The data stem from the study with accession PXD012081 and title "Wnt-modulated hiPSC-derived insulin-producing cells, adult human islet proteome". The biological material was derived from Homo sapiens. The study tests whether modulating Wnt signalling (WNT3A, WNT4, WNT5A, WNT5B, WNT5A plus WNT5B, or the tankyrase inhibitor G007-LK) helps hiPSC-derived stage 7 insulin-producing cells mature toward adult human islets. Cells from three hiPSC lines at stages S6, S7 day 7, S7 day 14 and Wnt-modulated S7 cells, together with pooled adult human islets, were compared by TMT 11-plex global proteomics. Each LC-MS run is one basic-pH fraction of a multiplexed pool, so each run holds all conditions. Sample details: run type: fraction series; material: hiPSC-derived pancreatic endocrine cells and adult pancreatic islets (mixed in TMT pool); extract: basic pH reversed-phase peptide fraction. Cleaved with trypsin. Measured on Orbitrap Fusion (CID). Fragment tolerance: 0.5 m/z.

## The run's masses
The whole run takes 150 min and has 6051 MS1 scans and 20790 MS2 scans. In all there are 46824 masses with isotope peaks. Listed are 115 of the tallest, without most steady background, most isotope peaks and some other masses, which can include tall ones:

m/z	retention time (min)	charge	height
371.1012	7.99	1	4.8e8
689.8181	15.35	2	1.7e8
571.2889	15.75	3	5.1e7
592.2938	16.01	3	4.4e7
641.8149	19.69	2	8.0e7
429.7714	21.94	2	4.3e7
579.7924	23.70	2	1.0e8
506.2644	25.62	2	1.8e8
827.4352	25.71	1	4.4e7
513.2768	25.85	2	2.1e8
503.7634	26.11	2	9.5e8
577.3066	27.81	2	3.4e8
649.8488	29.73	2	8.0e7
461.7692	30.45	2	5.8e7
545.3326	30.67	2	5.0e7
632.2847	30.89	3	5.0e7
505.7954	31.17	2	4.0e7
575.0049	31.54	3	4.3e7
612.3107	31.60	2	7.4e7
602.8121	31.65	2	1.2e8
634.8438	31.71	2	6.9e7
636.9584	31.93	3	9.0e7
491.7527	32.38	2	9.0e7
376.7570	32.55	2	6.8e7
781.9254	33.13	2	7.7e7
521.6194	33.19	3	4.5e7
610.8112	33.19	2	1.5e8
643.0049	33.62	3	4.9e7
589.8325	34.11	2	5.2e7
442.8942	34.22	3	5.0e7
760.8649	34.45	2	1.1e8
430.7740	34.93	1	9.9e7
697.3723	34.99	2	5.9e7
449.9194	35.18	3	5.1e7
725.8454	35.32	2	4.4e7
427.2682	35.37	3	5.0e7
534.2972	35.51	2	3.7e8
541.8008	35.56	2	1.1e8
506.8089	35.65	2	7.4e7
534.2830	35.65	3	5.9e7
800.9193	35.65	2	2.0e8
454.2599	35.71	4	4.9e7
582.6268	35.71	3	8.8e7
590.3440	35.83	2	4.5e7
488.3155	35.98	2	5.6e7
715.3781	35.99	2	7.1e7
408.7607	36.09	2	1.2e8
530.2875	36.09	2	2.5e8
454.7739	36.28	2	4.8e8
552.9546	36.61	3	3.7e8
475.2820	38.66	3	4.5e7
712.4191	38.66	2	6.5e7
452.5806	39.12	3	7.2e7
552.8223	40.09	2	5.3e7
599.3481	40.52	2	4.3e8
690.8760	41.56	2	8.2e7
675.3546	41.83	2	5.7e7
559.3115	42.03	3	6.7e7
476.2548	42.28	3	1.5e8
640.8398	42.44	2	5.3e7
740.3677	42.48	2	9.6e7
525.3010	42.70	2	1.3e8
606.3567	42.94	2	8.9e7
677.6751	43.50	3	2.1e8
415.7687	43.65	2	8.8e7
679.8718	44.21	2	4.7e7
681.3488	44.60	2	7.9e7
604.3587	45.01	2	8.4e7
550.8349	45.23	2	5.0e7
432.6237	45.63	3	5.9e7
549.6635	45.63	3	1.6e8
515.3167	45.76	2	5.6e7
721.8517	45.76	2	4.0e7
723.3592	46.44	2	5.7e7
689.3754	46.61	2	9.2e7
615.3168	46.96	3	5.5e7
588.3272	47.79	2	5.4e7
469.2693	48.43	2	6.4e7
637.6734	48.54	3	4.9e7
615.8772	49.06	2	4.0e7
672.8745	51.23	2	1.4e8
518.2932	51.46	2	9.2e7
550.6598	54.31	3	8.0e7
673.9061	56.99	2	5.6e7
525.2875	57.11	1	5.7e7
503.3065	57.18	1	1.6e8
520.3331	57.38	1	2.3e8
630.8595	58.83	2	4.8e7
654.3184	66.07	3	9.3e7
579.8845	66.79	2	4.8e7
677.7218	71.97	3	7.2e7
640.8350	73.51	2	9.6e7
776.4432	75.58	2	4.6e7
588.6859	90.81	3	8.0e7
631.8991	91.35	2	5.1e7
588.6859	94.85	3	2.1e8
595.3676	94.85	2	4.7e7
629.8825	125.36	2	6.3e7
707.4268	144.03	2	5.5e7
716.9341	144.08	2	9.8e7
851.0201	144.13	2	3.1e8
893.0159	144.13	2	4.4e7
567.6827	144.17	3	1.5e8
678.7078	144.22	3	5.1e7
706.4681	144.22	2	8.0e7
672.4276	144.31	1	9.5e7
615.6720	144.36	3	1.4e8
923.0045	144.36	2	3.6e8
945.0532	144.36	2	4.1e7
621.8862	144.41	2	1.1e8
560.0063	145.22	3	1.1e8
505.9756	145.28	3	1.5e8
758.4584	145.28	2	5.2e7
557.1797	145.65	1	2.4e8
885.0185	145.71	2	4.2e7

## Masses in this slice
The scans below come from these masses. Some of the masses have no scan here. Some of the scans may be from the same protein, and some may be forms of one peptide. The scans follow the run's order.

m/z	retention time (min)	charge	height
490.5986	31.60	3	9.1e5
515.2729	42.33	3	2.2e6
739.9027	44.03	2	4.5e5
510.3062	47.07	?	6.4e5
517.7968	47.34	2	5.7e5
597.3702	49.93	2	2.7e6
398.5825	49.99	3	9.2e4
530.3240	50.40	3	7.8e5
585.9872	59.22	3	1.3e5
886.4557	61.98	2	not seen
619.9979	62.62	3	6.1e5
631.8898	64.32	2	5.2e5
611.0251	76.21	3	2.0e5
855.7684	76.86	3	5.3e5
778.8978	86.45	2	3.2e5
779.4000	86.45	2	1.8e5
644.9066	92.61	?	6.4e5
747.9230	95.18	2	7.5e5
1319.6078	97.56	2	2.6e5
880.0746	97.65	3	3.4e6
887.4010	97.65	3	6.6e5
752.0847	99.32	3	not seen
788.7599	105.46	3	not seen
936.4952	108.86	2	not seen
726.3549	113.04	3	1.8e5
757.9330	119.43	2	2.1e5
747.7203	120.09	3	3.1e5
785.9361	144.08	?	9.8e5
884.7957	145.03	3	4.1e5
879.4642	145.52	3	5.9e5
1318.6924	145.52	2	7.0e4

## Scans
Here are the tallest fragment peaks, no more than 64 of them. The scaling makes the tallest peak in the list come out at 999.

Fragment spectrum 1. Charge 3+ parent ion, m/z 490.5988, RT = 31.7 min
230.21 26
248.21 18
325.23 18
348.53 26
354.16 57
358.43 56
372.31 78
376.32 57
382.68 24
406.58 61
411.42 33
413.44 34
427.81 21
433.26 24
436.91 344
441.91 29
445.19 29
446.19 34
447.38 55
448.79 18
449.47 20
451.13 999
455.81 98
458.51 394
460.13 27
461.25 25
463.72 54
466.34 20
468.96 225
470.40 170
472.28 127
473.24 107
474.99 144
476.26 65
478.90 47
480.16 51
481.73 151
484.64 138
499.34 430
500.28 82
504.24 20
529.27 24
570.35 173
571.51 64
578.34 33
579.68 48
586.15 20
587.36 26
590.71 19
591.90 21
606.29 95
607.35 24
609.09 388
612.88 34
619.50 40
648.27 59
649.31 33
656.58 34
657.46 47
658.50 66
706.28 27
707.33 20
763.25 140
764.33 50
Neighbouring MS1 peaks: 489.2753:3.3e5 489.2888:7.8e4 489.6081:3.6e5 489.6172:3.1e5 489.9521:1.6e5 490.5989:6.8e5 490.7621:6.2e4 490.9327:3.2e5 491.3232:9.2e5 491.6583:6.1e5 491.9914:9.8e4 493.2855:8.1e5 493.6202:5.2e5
Assigned peaks:
451.13	b8^2+
499.34	y5
570.35	y6
763.25	b7
484.64	p-H2O^3+
500.28	y5 isotope
571.51	y6 isotope
578.34	b4
706.28	b6
Top hit: [TMT6plex]-SFGGAGGHAPGVAR
Estimated confidence: 0.99
Protein: Heterogeneous nuclear ribonucleoprotein M (HNRNPM, P52272)

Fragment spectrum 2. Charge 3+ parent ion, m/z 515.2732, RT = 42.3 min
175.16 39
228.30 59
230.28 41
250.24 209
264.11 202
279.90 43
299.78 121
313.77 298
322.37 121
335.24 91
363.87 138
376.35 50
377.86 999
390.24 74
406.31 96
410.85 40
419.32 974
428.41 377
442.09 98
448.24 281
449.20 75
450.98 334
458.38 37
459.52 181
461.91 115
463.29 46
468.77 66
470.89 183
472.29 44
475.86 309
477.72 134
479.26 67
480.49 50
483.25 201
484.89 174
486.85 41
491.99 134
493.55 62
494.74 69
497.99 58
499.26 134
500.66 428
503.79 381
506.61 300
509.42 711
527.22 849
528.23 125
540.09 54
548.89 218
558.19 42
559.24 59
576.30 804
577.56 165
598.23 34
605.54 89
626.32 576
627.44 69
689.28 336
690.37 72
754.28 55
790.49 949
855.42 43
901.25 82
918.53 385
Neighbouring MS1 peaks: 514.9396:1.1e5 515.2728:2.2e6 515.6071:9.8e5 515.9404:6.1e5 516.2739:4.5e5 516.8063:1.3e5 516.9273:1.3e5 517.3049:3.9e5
Assigned peaks:
377.86	b4^2+
419.32	b5-H2O^2+
790.49	y6
527.22	b2
576.30	y4
626.32	b3
918.53	y7
428.41	b5^2+
689.28	y5
475.86	b6-H2O^2+
313.77	b3^2+
448.24	y3
548.89	b7^2+
264.11	b2^2+
484.89	b6^2+
499.26	a2
528.23	b2 isotope
335.24	y2
605.54	b8^2+
449.20	y3 isotope
390.24	b1
690.37	y5 isotope
627.44	b3 isotope
559.24	y4-NH3
754.28	b4
855.42	b5
558.19	y4-H2O
175.16	y1
Top hit: [TMT6plex]-C[Carbamidomethyl]HVQTIQLC[Carbamidomethyl]R
Estimated confidence: 0.99
Protein: Pescadillo homolog (PES1, O00541)

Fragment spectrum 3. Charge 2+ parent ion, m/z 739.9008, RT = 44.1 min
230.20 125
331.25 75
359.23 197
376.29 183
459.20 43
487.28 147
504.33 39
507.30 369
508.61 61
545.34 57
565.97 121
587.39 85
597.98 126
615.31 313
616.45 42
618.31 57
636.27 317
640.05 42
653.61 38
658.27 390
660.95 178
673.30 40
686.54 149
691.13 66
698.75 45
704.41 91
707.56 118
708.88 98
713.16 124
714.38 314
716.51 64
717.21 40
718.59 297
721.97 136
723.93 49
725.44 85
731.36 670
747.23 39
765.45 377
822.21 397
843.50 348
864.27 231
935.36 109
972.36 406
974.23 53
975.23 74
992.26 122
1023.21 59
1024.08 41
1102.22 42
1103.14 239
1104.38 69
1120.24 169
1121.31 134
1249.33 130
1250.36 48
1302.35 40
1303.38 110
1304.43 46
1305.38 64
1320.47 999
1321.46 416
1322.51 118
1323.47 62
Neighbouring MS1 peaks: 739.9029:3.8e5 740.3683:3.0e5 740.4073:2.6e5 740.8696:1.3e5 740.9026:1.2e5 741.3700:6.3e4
Assigned peaks:
731.36	p-H2O^2+
972.36	b6
765.45	y4
507.30	y2
843.50	b5
636.27	y3
714.38	b4
615.31	b3
864.27	y5
359.23	b1
376.29	y1
487.28	b2
992.26	y6
587.39	a3
331.25	a1
618.31	y3-H2O
459.20	a2
616.45	b3 isotope
747.23	y4-H2O
Top hit: [TMT6plex]-EQQVEEMK[TMT6plex]
Estimated confidence: 0.99
Protein: Myosin-9 (MYH9, P35579)

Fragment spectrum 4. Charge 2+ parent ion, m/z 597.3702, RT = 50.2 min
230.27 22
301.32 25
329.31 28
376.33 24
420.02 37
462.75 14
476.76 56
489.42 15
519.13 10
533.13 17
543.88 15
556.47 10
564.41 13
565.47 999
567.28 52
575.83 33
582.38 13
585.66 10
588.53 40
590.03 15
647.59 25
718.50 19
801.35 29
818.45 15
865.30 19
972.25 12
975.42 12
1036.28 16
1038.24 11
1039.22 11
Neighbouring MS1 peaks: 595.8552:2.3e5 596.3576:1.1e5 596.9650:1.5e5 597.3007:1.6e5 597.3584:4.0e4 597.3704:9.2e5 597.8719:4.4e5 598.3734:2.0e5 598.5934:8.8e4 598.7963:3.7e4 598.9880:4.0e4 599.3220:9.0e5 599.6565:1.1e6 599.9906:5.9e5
Assigned peaks:
588.53	p-H2O^2+
329.31	b1
647.59	y4
301.32	a1
376.33	y1
Top hit: [TMT6plex]-VM[Oxidation]AGTLK[TMT6plex]
Estimated confidence: 0.90
Protein: Pescadillo homolog (PES1, O00541)

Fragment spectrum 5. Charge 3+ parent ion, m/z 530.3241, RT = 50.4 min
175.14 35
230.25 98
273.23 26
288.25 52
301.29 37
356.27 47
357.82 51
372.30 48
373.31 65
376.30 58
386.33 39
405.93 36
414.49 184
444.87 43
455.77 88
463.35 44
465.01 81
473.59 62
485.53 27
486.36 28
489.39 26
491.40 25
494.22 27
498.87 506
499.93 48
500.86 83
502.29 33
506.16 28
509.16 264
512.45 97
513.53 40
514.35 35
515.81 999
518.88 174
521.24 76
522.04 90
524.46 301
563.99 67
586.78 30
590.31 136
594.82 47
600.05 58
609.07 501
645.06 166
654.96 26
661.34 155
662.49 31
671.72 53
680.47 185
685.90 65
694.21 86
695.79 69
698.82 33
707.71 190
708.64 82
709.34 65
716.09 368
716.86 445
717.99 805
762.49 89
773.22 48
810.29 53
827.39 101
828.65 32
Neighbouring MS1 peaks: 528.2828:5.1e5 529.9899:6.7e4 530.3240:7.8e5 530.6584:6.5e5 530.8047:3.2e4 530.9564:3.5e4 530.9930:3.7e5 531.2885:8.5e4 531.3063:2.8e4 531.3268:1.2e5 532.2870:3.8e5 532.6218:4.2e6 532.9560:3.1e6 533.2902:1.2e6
Assigned peaks:
609.07	b8^2+
524.46	p-H2O^3+
707.71	b10^2+
414.49	y5^2+
645.06	y10^2+
661.34	b5
590.31	b4
827.39	y5
762.49	b6
455.77	y6-H2O^2+
465.01	y6^2+
372.30	b2
301.29	b1
175.14	y1
662.49	b5 isotope
273.23	a1
Top hit: [TMT6plex]-AAFAATPK[TMT6plex]PTR
Estimated confidence: 0.99
Protein: LIM/homeobox protein Lhx5 (LHX5, Q9H2C1) (or a close relative)

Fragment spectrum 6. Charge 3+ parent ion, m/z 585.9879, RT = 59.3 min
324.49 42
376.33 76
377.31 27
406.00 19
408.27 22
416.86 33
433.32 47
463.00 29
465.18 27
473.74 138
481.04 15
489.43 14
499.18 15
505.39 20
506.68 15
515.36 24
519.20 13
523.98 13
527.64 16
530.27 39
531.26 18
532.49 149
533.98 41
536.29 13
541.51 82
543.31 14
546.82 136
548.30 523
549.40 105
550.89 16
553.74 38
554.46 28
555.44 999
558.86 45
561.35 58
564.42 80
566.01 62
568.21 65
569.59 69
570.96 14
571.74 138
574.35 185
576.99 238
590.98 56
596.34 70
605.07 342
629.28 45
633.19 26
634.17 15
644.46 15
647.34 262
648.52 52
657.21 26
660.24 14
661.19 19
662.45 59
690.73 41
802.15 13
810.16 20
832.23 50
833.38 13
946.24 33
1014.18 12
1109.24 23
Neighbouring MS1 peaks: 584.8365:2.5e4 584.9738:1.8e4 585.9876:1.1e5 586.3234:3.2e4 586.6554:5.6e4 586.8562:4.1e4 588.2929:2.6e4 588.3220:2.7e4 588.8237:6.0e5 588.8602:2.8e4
Assigned peaks:
548.30	b4
605.07	y6^2+
473.74	y4^2+
549.40	b4 isotope
376.33	y1
530.27	b4-H2O
416.86	y3^2+
377.31	y1 isotope
531.26	b4-H2O isotope
Top hit: [Acetyl]-MNIM[Oxidation]DFNVK[TMT6plex]K[TMT6plex]
Estimated confidence: 0.15
Also possible: [Acetyl]-M[Oxidation]NIMDFNVK[TMT6plex]K[TMT6plex] (0.10); anything else (0.75)
Same sequence; the site is what is uncertain.
Protein: Endophilin-B1 (SH3GLB1, Q9Y371), if the peptide is right

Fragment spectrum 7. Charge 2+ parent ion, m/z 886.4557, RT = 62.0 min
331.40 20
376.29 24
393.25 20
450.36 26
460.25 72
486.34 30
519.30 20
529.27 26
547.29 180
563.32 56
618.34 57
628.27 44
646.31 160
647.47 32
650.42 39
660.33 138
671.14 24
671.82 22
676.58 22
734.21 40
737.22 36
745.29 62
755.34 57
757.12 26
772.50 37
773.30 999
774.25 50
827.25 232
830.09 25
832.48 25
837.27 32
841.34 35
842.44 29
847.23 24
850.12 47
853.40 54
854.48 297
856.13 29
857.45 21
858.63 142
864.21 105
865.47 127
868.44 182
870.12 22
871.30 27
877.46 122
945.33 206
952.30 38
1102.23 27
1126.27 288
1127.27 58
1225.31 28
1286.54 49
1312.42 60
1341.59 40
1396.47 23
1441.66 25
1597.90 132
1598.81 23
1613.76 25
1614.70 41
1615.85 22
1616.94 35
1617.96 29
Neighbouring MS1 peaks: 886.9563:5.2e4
Assigned peaks:
1126.27	y10
827.25	y7
945.33	b7
547.29	b3
646.31	b4
1597.90	b13
877.46	p-H2O^2+
460.25	b2
1312.42	y12
1127.27	y10 isotope
618.34	a4
1286.54	b10
628.27	b4-H2O
647.47	b4 isotope
486.34	y4
529.27	b3-H2O
1441.66	y13
1598.81	b13 isotope
519.30	a3
Top hit: [TMT6plex]-TESVPSDINNPVDR
Estimated confidence: 0.99
Protein: Kinase suppressor of Ras 1 (KSR1, Q8IVT5)

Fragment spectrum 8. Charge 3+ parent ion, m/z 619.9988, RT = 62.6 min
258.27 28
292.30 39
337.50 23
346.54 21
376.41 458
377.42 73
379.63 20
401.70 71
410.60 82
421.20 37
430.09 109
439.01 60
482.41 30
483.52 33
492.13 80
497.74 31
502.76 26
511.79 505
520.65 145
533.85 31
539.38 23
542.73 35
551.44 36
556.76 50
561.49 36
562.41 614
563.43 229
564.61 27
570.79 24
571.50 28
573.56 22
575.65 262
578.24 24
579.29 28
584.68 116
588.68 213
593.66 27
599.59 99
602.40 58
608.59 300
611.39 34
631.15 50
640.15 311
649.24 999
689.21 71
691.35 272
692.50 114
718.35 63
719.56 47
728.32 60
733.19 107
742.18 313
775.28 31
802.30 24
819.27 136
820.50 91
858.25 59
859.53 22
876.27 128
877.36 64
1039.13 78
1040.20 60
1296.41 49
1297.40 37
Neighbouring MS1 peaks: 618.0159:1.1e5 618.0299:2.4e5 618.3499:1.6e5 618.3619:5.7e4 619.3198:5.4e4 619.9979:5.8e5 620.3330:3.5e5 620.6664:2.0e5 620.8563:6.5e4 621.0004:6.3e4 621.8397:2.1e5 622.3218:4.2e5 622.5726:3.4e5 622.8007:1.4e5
Assigned peaks:
649.24	b11^2+
562.41	y2
376.41	y1
742.18	b12^2+
640.15	b11-H2O^2+
691.35	y3
575.65	b10-H2O^2+ or b10-NH3^2+
563.43	y2 isotope
520.65	b9^2+
819.27	y4
876.27	b8
584.68	b10^2+
692.50	y3 isotope
430.09	b8-H2O^2+ or b8-NH3^2+
733.19	b12-H2O^2+ or b12-NH3^2+
410.60	y4^2+
492.13	y5^2+
377.42	y1 isotope
877.36	b8 isotope
718.35	b6
1296.41	b11
1297.40	b11 isotope
775.28	b7
570.79	y7^2+
802.30	y4-NH3
Top hit: [TMT6plex]-AASGTTGTYQEWK[TMT6plex]
Estimated confidence: 0.99
Protein: Apolipoprotein B-100 (APOB, P04114)

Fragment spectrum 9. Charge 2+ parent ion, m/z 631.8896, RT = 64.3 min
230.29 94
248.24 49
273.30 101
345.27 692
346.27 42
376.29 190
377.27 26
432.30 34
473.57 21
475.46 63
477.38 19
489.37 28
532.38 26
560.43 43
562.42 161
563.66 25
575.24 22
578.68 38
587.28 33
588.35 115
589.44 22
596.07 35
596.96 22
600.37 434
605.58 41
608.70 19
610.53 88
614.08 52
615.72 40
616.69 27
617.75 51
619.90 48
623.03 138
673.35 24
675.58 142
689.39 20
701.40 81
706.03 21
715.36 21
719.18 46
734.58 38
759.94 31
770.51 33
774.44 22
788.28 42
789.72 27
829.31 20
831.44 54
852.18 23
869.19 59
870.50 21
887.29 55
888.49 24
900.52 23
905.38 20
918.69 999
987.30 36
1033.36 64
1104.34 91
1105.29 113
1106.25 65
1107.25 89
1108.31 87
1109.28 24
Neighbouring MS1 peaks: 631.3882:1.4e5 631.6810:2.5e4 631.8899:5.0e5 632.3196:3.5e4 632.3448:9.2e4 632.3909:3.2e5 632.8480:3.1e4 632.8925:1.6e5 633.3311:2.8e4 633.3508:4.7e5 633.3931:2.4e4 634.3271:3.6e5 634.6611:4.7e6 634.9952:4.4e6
Assigned peaks:
918.69	y7
345.27	b1
376.29	y1
562.42	y3
675.58	y4
623.03	p-H2O^2+
588.35	b4
701.40	b5
475.46	y2
831.44	y6
432.30	b2
770.51	b6-H2O
489.37	b3
377.27	y1 isotope
900.52	y7-H2O
774.44	y5
589.44	b4 isotope
870.50	b7-NH3
Top hit: [TMT6plex]-N[Deamidated]SGVISVK[TMT6plex]
Estimated confidence: 0.99
Protein: Copine-3 (CPNE3, O75131)

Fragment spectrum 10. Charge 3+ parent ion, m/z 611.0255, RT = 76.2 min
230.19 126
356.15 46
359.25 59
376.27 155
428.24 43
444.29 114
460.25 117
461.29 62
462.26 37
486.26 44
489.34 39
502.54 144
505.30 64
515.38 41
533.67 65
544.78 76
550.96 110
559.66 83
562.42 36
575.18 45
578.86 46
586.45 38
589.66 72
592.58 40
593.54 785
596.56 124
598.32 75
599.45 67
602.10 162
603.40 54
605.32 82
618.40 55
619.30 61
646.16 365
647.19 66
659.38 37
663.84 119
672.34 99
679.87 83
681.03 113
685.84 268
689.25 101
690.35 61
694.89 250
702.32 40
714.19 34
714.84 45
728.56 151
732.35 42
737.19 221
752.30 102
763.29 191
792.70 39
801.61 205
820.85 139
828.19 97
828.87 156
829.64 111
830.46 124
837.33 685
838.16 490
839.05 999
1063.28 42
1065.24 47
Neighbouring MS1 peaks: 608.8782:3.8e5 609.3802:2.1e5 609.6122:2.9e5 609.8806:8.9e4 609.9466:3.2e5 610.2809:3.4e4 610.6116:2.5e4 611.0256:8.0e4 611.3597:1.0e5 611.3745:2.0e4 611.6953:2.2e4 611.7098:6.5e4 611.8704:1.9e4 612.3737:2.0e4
Assigned peaks: none made
Top hit: unknown

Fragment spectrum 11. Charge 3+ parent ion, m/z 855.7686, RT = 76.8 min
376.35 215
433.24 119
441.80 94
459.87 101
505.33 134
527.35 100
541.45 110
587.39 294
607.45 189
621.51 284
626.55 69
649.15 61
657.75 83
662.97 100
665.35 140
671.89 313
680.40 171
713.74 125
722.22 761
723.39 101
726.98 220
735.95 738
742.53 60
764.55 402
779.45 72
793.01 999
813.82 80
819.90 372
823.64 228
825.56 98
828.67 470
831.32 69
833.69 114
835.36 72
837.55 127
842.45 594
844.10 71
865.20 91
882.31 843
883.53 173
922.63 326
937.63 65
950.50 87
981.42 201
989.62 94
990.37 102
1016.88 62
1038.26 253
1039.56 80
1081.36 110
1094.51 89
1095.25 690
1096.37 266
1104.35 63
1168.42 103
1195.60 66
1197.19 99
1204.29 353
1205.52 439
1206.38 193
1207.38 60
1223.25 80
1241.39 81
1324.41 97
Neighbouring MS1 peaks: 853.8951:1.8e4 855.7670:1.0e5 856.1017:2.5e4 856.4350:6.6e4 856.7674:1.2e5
Assigned peaks:
793.01	b10^2+
882.31	y5
722.22	y4
735.95	b8^2+
1095.25	y8 or b15^2+
842.45	b11^2+
764.55	b9^2+
922.63	b12^2+
671.89	b7^2+
587.39	b1
621.51	b6^2+
1038.26	y7
726.98	b8-H2O^2+
376.35	y1
981.42	y6
665.35	y3
505.33	y2
1081.36	b5
541.45	b5^2+
990.37	y15^2+
723.39	y4 isotope
459.87	b4^2+
662.97	y10^2+
1324.41	y10
441.80	y5^2+
865.20	y5-NH3
1223.25	y9
831.32	b3
Top hit: [TMT6plex]-K[TMT6plex]PFSYC[Carbamidomethyl]TQGGVC[Carbamidomethyl]GC[Carbamidomethyl]EK[TMT6plex]
Estimated confidence: 0.99
Protein: Thrombospondin type-1 domain-containing protein 7B (THSD7B, Q9C0I4)

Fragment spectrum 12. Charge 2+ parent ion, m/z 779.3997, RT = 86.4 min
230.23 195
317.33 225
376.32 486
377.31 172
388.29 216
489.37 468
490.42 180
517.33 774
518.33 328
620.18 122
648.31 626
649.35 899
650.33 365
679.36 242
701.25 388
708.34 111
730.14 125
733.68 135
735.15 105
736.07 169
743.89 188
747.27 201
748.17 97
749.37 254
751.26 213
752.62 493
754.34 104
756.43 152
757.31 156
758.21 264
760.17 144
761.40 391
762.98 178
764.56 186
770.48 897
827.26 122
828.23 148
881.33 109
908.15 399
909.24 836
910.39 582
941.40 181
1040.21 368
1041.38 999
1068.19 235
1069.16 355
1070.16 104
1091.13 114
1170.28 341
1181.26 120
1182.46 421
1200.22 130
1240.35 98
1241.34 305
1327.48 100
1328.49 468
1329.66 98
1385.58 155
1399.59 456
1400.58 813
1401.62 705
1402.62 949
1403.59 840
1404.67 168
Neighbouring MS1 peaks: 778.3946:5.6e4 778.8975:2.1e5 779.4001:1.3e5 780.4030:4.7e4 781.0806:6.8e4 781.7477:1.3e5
Assigned peaks:
649.35	y3
909.24	y5
517.33	b3
648.31	b4
910.39	y5 isotope
376.32	y1
489.37	y2
761.40	b5-H2O or y4-NH3
1040.21	y6
650.33	y3 isotope
518.33	b3 isotope
1068.19	b7
317.33	b1
388.29	b2
490.42	y2 isotope
377.31	y1 isotope
1181.26	b8
1240.35	y8
Top hit: [TMT6plex]-SAEMMEC[Carbamidomethyl]LK[TMT6plex] selected as M+1
Estimated confidence: 0.99
Protein: Thrombospondin type-1 domain-containing protein 7B (THSD7B, Q9C0I4)

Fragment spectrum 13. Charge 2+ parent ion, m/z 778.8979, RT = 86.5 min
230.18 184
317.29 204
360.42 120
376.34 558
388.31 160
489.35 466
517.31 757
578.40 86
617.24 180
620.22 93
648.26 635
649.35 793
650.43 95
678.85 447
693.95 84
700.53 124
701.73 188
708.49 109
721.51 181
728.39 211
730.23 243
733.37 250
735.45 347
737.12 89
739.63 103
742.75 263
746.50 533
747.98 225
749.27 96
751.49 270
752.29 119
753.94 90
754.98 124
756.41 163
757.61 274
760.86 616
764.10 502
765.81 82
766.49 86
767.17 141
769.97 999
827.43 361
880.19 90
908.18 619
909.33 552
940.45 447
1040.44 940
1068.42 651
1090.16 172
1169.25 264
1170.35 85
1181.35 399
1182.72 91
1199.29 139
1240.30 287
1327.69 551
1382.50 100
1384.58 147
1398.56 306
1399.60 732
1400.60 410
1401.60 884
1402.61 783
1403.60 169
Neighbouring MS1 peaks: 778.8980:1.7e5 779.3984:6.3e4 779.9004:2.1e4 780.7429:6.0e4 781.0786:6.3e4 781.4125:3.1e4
Assigned peaks:
769.97	p-H2O^2+
1040.44	y6
649.35	y3
517.31	b3
1068.42	b7
648.26	b4
908.18	b6
376.34	y1
489.35	y2
1181.35	b8
1240.30	y8
1169.25	y7
317.29	b1
388.31	b2
650.43	y3 isotope
1170.35	y7 isotope
Top hit: [TMT6plex]-SAEMMEC[Carbamidomethyl]LK[TMT6plex]
Estimated confidence: 0.99
Protein: Thrombospondin type-1 domain-containing protein 7B (THSD7B, Q9C0I4)

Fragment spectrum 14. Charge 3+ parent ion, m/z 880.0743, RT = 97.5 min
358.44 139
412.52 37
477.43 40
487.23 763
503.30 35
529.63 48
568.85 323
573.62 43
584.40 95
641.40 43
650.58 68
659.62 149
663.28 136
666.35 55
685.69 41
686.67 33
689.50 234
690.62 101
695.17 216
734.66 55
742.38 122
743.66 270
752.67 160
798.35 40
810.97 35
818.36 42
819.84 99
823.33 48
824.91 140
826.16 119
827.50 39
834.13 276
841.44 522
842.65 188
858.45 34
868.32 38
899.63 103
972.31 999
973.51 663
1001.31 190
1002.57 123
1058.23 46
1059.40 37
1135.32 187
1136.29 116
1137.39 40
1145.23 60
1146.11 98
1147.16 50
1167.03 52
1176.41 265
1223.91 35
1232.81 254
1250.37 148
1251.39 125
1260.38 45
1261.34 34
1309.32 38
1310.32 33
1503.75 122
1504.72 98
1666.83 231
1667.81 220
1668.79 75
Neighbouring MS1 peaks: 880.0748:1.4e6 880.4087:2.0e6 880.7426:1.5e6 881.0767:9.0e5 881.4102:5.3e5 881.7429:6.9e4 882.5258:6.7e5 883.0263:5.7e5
Assigned peaks:
972.31	y8
487.23	y8^2+
841.44	b7
834.13	b15^2+
1176.41	y22^2+ or b21^2+
1232.81	b22^2+
689.50	y5
1666.83	b15
1667.81	b15 isotope
695.17	b13^2+
1001.31	b8
1135.32	y9
752.67	b14^2+
659.62	b12^2+
1250.37	y10
824.91	b15-H2O^2+
358.44	b2
1251.39	y10 isotope
742.38	b6
1503.75	b14
1136.29	y9 isotope
899.63	y16^2+
690.62	y5 isotope
819.84	y15^2+
1504.72	b14 isotope
584.40	b4
1167.03	b21-H2O^2+
823.33	b7-H2O
1260.38	b11
641.40	b5
818.36	y6
858.45	y7-NH3
1261.34	b11 isotope
Top hit: [TMT6plex]-GAPEGTVC[Carbamidomethyl]GSDGADYPGEC[Carbamidomethyl]QLLR
Estimated confidence: 0.99
Protein: Agrin (AGRN, O00468)

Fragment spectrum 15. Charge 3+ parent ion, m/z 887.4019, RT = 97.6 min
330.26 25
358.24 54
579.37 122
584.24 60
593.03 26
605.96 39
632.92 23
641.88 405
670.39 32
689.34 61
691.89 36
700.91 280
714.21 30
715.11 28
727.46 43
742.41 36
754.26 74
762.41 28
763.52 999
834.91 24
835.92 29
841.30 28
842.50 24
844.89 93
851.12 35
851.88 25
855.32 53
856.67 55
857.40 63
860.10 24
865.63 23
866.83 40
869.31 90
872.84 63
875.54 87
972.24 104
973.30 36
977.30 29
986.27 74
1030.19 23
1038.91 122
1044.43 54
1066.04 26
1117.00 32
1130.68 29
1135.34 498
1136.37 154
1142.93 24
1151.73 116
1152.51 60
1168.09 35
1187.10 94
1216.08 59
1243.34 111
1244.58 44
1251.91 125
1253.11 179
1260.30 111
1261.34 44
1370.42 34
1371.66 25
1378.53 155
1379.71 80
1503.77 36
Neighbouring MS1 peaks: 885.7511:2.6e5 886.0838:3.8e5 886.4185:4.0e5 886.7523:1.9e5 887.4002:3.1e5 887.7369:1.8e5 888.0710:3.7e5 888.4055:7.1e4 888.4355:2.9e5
Assigned peaks: none made
Top hit: no reliable match

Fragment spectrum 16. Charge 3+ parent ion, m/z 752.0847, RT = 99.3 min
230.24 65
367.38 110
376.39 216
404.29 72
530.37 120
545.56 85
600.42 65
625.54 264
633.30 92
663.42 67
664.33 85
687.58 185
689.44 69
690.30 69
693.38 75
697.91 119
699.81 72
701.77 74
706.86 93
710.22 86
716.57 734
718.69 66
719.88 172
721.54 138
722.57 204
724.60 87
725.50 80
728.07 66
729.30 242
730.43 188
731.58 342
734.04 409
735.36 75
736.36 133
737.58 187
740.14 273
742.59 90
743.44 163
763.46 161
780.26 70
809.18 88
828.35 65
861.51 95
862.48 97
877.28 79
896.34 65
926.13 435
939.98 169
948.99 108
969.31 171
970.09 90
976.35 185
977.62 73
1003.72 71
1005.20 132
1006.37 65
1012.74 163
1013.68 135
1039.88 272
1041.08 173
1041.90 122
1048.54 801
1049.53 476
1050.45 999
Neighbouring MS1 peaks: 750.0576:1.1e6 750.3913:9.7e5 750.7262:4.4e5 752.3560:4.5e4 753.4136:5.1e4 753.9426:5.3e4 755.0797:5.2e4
Assigned peaks:
926.13	y11^2+
625.54	y6^2+
729.30	b5
376.39	y1
976.35	y4
969.31	y12^2+
939.98	b12^2+
763.46	y8^2+
367.38	y2^2+
862.48	y3
545.56	y5^2+
877.28	y10^2+
404.29	b2
600.42	b4
Top hit: [TMT6plex]-SSPVEFEC[Carbamidomethyl]INEK[TMT6plex]K[TMT6plex]
Estimated confidence: 0.99
Protein: Copine-3 (CPNE3, O75131)

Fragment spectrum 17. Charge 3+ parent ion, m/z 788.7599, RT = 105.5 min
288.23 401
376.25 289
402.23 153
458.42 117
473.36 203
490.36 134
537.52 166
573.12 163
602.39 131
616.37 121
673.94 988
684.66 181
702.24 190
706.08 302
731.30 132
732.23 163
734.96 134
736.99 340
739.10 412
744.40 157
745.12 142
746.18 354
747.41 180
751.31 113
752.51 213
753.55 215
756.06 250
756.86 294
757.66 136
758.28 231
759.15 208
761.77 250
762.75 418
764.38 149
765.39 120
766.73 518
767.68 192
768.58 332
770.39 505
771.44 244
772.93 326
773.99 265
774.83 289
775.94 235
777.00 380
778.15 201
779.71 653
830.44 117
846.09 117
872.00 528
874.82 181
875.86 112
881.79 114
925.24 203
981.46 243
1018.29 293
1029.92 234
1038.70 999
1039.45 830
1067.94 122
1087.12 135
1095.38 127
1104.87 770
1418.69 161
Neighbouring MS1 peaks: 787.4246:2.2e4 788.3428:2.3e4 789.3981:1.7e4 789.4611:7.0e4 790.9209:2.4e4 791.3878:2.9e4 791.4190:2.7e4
Assigned peaks:
673.94	b10^2+
288.23	y2
746.18	b12^2+
736.99	b12-H2O^2+
981.46	b16^2+
925.24	b15^2+
702.24	b11^2+
537.52	b7^2+
573.12	b8^2+
402.23	b2
616.37	b9^2+
458.42	b5^2+
Top hit: [TMT6plex]-GDK[TMT6plex]VGASASDGSVC[Carbamidomethyl]VLDLR
Estimated confidence: 0.99
Protein: F-box-like/WD repeat-containing protein TBL1XR1 (TBL1XR1, Q9BZK7) (or a close relative)

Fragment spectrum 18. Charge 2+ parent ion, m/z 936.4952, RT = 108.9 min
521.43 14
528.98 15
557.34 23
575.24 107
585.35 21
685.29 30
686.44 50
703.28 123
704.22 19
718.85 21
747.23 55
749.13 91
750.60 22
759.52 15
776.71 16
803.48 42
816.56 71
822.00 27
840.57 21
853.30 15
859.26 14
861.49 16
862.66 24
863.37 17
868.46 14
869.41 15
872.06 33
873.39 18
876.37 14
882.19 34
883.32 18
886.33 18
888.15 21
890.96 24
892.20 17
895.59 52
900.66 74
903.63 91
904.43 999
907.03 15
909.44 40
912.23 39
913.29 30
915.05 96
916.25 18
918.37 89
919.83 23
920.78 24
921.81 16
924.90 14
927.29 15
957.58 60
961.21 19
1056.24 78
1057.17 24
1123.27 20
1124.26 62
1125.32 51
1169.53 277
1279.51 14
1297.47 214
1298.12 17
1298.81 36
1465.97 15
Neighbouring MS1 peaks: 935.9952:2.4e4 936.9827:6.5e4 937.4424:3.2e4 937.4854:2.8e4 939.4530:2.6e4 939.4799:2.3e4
Assigned peaks:
1169.53	b9
1297.47	b10
703.28	y7
575.24	y6
915.05	y9
957.58	b7
747.23	b5
685.29	y7-H2O
704.22	y7 isotope
Top hit: [TMT6plex]-EATDTPIVIQPASATE
Estimated confidence: 0.85
Also possible: anything else (0.15)
Protein: DnaJ homolog subfamily C member 5 (DNAJC5, Q9H3Z4)

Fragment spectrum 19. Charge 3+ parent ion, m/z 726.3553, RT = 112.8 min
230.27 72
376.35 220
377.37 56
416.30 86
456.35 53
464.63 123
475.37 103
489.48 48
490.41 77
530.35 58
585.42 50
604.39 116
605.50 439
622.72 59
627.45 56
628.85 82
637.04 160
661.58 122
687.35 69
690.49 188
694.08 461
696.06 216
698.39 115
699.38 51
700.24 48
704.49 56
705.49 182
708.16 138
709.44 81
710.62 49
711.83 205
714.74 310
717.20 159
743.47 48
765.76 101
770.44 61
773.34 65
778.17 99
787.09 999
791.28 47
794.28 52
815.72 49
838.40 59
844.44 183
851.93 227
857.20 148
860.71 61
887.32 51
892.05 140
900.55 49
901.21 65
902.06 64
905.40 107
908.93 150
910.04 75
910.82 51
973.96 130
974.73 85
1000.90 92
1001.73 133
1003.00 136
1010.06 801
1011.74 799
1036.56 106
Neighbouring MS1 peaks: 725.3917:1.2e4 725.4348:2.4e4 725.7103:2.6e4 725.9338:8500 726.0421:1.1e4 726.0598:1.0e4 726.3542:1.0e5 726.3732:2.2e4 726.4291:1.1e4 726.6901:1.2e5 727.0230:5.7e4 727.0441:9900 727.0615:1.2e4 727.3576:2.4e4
Assigned peaks:
787.09	y12^2+
694.08	y10^2+
605.50	b3
851.93	b13^2+
376.35	y1
711.83	b11^2+
844.44	y13^2+
908.93	y14^2+
464.63	y6^2+
604.39	y3
475.37	y2
490.41	b2
773.34	b5-H2O
377.37	y1 isotope
585.42	y8^2+
743.47	y11^2+
791.28	b5
Top hit: [TMT6plex]-MEDSVGC[Carbamidomethyl]LETAEEVK[TMT6plex] and a sodium ion in place of a proton (+21.982 Da), position not fixed by the fragments
Estimated confidence: 0.90
Protein: Myosin-9 (MYH9, P35579)

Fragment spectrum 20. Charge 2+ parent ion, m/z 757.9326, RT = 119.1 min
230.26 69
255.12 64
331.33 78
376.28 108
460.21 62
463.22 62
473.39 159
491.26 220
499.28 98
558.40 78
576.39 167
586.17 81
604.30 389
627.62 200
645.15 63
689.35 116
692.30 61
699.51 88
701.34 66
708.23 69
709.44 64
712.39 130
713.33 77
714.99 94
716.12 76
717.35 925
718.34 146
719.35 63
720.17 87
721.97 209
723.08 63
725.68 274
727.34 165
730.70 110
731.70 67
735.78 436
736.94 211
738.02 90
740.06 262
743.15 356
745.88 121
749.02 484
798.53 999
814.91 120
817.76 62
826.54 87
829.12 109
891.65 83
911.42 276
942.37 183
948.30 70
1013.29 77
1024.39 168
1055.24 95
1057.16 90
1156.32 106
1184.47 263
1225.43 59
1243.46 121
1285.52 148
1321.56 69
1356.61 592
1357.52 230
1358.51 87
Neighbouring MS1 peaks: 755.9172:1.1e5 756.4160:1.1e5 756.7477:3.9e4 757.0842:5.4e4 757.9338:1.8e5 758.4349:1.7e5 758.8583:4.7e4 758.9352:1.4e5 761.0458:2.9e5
Assigned peaks:
798.53	y7
717.35	b4
749.02	p-H2O^2+
604.30	b3
911.42	y8
1184.47	y10
491.26	b2
942.37	b6
1024.39	y9
576.39	a3
718.34	b4 isotope
1243.46	b9
689.35	a4
1156.32	b8
586.17	b3-H2O
331.33	b1
701.34	y6
255.12	y2-NH3
463.22	a2
460.21	y4
1225.43	b9-H2O
Top hit: [TMT6plex]-TC[Carbamidomethyl]LLPQLTSPR
Estimated confidence: 0.99
Protein: Cullin-associated NEDD8-dissociated protein 1 (CAND1, Q86VP6)

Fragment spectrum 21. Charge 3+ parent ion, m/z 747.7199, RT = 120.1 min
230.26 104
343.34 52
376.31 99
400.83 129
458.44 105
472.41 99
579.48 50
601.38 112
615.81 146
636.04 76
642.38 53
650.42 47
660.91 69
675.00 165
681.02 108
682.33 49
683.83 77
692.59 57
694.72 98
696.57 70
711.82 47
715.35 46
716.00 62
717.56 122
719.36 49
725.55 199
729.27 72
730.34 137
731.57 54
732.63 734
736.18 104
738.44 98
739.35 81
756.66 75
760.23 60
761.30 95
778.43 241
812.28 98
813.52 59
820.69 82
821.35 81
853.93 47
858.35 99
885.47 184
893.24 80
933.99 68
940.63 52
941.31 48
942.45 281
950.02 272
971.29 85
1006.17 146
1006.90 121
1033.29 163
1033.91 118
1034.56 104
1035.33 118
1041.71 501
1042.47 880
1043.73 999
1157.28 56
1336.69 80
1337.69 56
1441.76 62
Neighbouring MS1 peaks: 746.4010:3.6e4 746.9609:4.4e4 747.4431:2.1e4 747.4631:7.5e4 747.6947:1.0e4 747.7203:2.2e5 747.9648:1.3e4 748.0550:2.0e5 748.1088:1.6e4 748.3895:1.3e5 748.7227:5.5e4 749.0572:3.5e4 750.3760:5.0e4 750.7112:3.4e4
Assigned peaks:
732.63	b10^2+
950.02	y13^2+
778.43	y4
885.47	y12^2+
730.34	b4
601.38	b3
458.44	y5^2+
472.41	b2
858.35	b5
376.31	y1
761.30	y4-NH3
821.35	y11^2+
636.04	y8^2+
756.66	y10^2+
692.59	y9^2+
343.34	b1
579.48	y7^2+
650.42	y3
Top hit: [TMT6plex]-LEEEQIILEDQNC[Carbamidomethyl]K[TMT6plex] + a sodium ion in place of a proton (+21.982 Da) (site open)
Estimated confidence: 0.90
Protein: Myosin-9 (MYH9, P35579)

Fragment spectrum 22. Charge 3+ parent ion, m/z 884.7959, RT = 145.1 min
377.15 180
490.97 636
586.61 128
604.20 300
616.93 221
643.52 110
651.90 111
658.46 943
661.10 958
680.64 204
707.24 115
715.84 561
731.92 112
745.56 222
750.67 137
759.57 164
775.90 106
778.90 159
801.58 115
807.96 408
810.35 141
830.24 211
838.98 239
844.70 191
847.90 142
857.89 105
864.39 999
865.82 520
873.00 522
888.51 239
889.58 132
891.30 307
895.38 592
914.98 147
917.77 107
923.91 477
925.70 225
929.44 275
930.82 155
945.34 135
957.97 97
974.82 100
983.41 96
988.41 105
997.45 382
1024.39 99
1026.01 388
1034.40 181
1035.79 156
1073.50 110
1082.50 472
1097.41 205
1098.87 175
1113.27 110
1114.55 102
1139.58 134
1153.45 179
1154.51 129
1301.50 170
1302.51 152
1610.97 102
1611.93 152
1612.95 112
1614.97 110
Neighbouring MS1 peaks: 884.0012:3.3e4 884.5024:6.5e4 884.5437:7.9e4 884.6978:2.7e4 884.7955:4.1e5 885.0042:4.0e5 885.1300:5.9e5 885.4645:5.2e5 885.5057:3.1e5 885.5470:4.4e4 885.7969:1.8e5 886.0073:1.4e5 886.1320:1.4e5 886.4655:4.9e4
Assigned peaks:
864.39	y6
895.38	b17^2+
923.91	b18^2+
1082.50	b21^2+
997.45	b19^2+
891.30	y16^2+
929.44	b8
745.56	b14^2+
1097.41	b10
1034.40	y8
1098.87	y20^2+
810.35	b15^2+
643.52	b12^2+
Top hit: [TMT6plex]-GIGMGNIGPAGMGM[Oxidation]EGIGFGINK[TMT6plex]
Estimated confidence: 0.40
Also possible: [TMT6plex]-GIGMGNIGPAGM[Oxidation]GMEGIGFGINK[TMT6plex] (0.35); [TMT6plex]-GIGM[Oxidation]GNIGPAGMGMEGIGFGINK[TMT6plex] (0.15)
Same sequence; the site is what is uncertain.
Protein: Heterogeneous nuclear ribonucleoprotein M (HNRNPM, P52272)

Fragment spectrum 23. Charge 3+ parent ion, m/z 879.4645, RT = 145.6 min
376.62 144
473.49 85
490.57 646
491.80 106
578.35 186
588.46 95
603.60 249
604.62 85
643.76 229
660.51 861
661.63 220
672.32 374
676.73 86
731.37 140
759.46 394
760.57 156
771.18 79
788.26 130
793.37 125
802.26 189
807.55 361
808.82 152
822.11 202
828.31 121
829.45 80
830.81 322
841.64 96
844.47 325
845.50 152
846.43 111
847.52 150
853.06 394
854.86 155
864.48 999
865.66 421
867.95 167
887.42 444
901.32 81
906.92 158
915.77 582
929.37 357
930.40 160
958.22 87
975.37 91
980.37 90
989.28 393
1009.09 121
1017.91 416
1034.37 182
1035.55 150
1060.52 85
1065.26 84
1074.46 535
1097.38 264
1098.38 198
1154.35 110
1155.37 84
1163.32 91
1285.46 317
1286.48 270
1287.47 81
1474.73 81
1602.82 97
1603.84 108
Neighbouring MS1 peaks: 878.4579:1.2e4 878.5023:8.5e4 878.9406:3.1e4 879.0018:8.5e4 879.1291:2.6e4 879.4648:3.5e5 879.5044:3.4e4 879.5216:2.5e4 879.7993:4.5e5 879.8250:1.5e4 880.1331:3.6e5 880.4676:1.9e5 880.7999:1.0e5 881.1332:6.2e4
Assigned peaks:
864.48	y6
660.51	y4
490.57	y2
915.77	b18^2+
1074.46	b21^2+
887.42	b17^2+
865.66	y6 isotope
1017.91	b20^2+
759.46	b6
989.28	b19^2+
672.32	b13^2+
807.55	y5
929.37	b8
830.81	b16^2+
1285.46	b12
1286.48	b12 isotope
603.60	y3
643.76	b12^2+
661.63	y4 isotope
802.26	b15^2+
930.40	b8 isotope
760.57	b6 isotope
854.86	y15^2+
847.52	y6-NH3
1603.84	b15 isotope
1602.82	b15
588.46	b4
676.73	y11^2+
604.62	y3 isotope
1065.26	b21-H2O^2+
Top hit: [TMT6plex]-GIGMGNIGPAGMGMEGIGFGINK[TMT6plex]
Estimated confidence: 0.99
Protein: Heterogeneous nuclear ribonucleoprotein M (HNRNPM, P52272)

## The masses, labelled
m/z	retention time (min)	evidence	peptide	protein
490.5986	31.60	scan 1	[TMT6plex]-SFGGAGGHAPGVAR	HNRNPM
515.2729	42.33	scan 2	[TMT6plex]-C[Carbamidomethyl]HVQTIQLC[Carbamidomethyl]R	PES1
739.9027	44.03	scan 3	[TMT6plex]-EQQVEEMK[TMT6plex]	MYH9
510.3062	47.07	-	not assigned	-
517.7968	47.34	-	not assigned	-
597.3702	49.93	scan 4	[TMT6plex]-VM[Oxidation]AGTLK[TMT6plex]	PES1
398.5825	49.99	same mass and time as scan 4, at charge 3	[TMT6plex]-VM[Oxidation]AGTLK[TMT6plex]	PES1
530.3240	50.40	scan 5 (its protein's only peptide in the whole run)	[TMT6plex]-AAFAATPK[TMT6plex]PTR	LHX5 (or a close relative) (rests on one peptide)
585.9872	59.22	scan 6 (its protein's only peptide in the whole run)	[Acetyl]-MNIM[Oxidation]DFNVK[TMT6plex]K[TMT6plex] (only a guess)	SH3GLB1, if the peptide is right (rests on one peptide)
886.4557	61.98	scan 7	[TMT6plex]-TESVPSDINNPVDR	KSR1
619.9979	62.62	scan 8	[TMT6plex]-AASGTTGTYQEWK[TMT6plex]	APOB
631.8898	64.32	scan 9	[TMT6plex]-N[Deamidated]SGVISVK[TMT6plex]	CPNE3
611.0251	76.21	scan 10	not assigned	-
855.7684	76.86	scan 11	[TMT6plex]-K[TMT6plex]PFSYC[Carbamidomethyl]TQGGVC[Carbamidomethyl]GC[Carbamidomethyl]EK[TMT6plex]	THSD7B
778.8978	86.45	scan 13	[TMT6plex]-SAEMMEC[Carbamidomethyl]LK[TMT6plex]	THSD7B
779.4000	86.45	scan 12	[TMT6plex]-SAEMMEC[Carbamidomethyl]LK[TMT6plex] selected as M+1	THSD7B
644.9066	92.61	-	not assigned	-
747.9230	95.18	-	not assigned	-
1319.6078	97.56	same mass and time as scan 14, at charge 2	[TMT6plex]-GAPEGTVC[Carbamidomethyl]GSDGADYPGEC[Carbamidomethyl]QLLR	AGRN
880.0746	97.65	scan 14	[TMT6plex]-GAPEGTVC[Carbamidomethyl]GSDGADYPGEC[Carbamidomethyl]QLLR	AGRN
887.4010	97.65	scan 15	not assigned	-
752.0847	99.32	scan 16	[TMT6plex]-SSPVEFEC[Carbamidomethyl]INEK[TMT6plex]K[TMT6plex]	CPNE3
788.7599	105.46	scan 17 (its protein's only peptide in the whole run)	[TMT6plex]-GDK[TMT6plex]VGASASDGSVC[Carbamidomethyl]VLDLR	TBL1XR1 (or a close relative) (rests on one peptide)
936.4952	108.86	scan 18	[TMT6plex]-EATDTPIVIQPASATE	DNAJC5
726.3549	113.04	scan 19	[TMT6plex]-MEDSVGC[Carbamidomethyl]LETAEEVK[TMT6plex] with a sodium ion in place of a proton (+21.982 Da); the site is not settled	MYH9
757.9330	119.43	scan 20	[TMT6plex]-TC[Carbamidomethyl]LLPQLTSPR	CAND1
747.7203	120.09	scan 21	[TMT6plex]-LEEEQIILEDQNC[Carbamidomethyl]K[TMT6plex] plus a sodium ion in place of a proton (+21.982 Da), site not determined	MYH9
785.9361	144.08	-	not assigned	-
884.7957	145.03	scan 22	[TMT6plex]-GIGMGNIGPAGMGM[Oxidation]EGIGFGINK[TMT6plex] (site uncertain)	HNRNPM
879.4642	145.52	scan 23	[TMT6plex]-GIGMGNIGPAGMGMEGIGFGINK[TMT6plex]	HNRNPM
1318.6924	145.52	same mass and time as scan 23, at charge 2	[TMT6plex]-GIGMGNIGPAGMGMEGIGFGINK[TMT6plex]	HNRNPM

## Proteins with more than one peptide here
- Scans 1, 22 and 23: 2 peptides of Heterogeneous nuclear ribonucleoprotein M (HNRNPM, P52272). These scans cover residues 323-345 and 637-650 of its 730 residues.
- Scans 2 and 4: 2 peptides of Pescadillo homolog (PES1, O00541). These scans cover residues 153-162 and 511-517 of its 588 residues.
- Scans 3, 19 and 21: 3 peptides of Myosin-9 (MYH9, P35579). These scans cover residues 976-989, 1373-1387 and 1531-1538 of its 1960 residues.
- Scans 9 and 16: 2 peptides of Copine-3 (CPNE3, O75131). These scans cover residues 242-254 and 263-270 of its 537 residues.
- Scans 11, 12 and 13: 2 peptides of Thrombospondin type-1 domain-containing protein 7B (THSD7B, Q9C0I4). These scans cover residues 844-852 and 1479-1494 of its 1606 residues.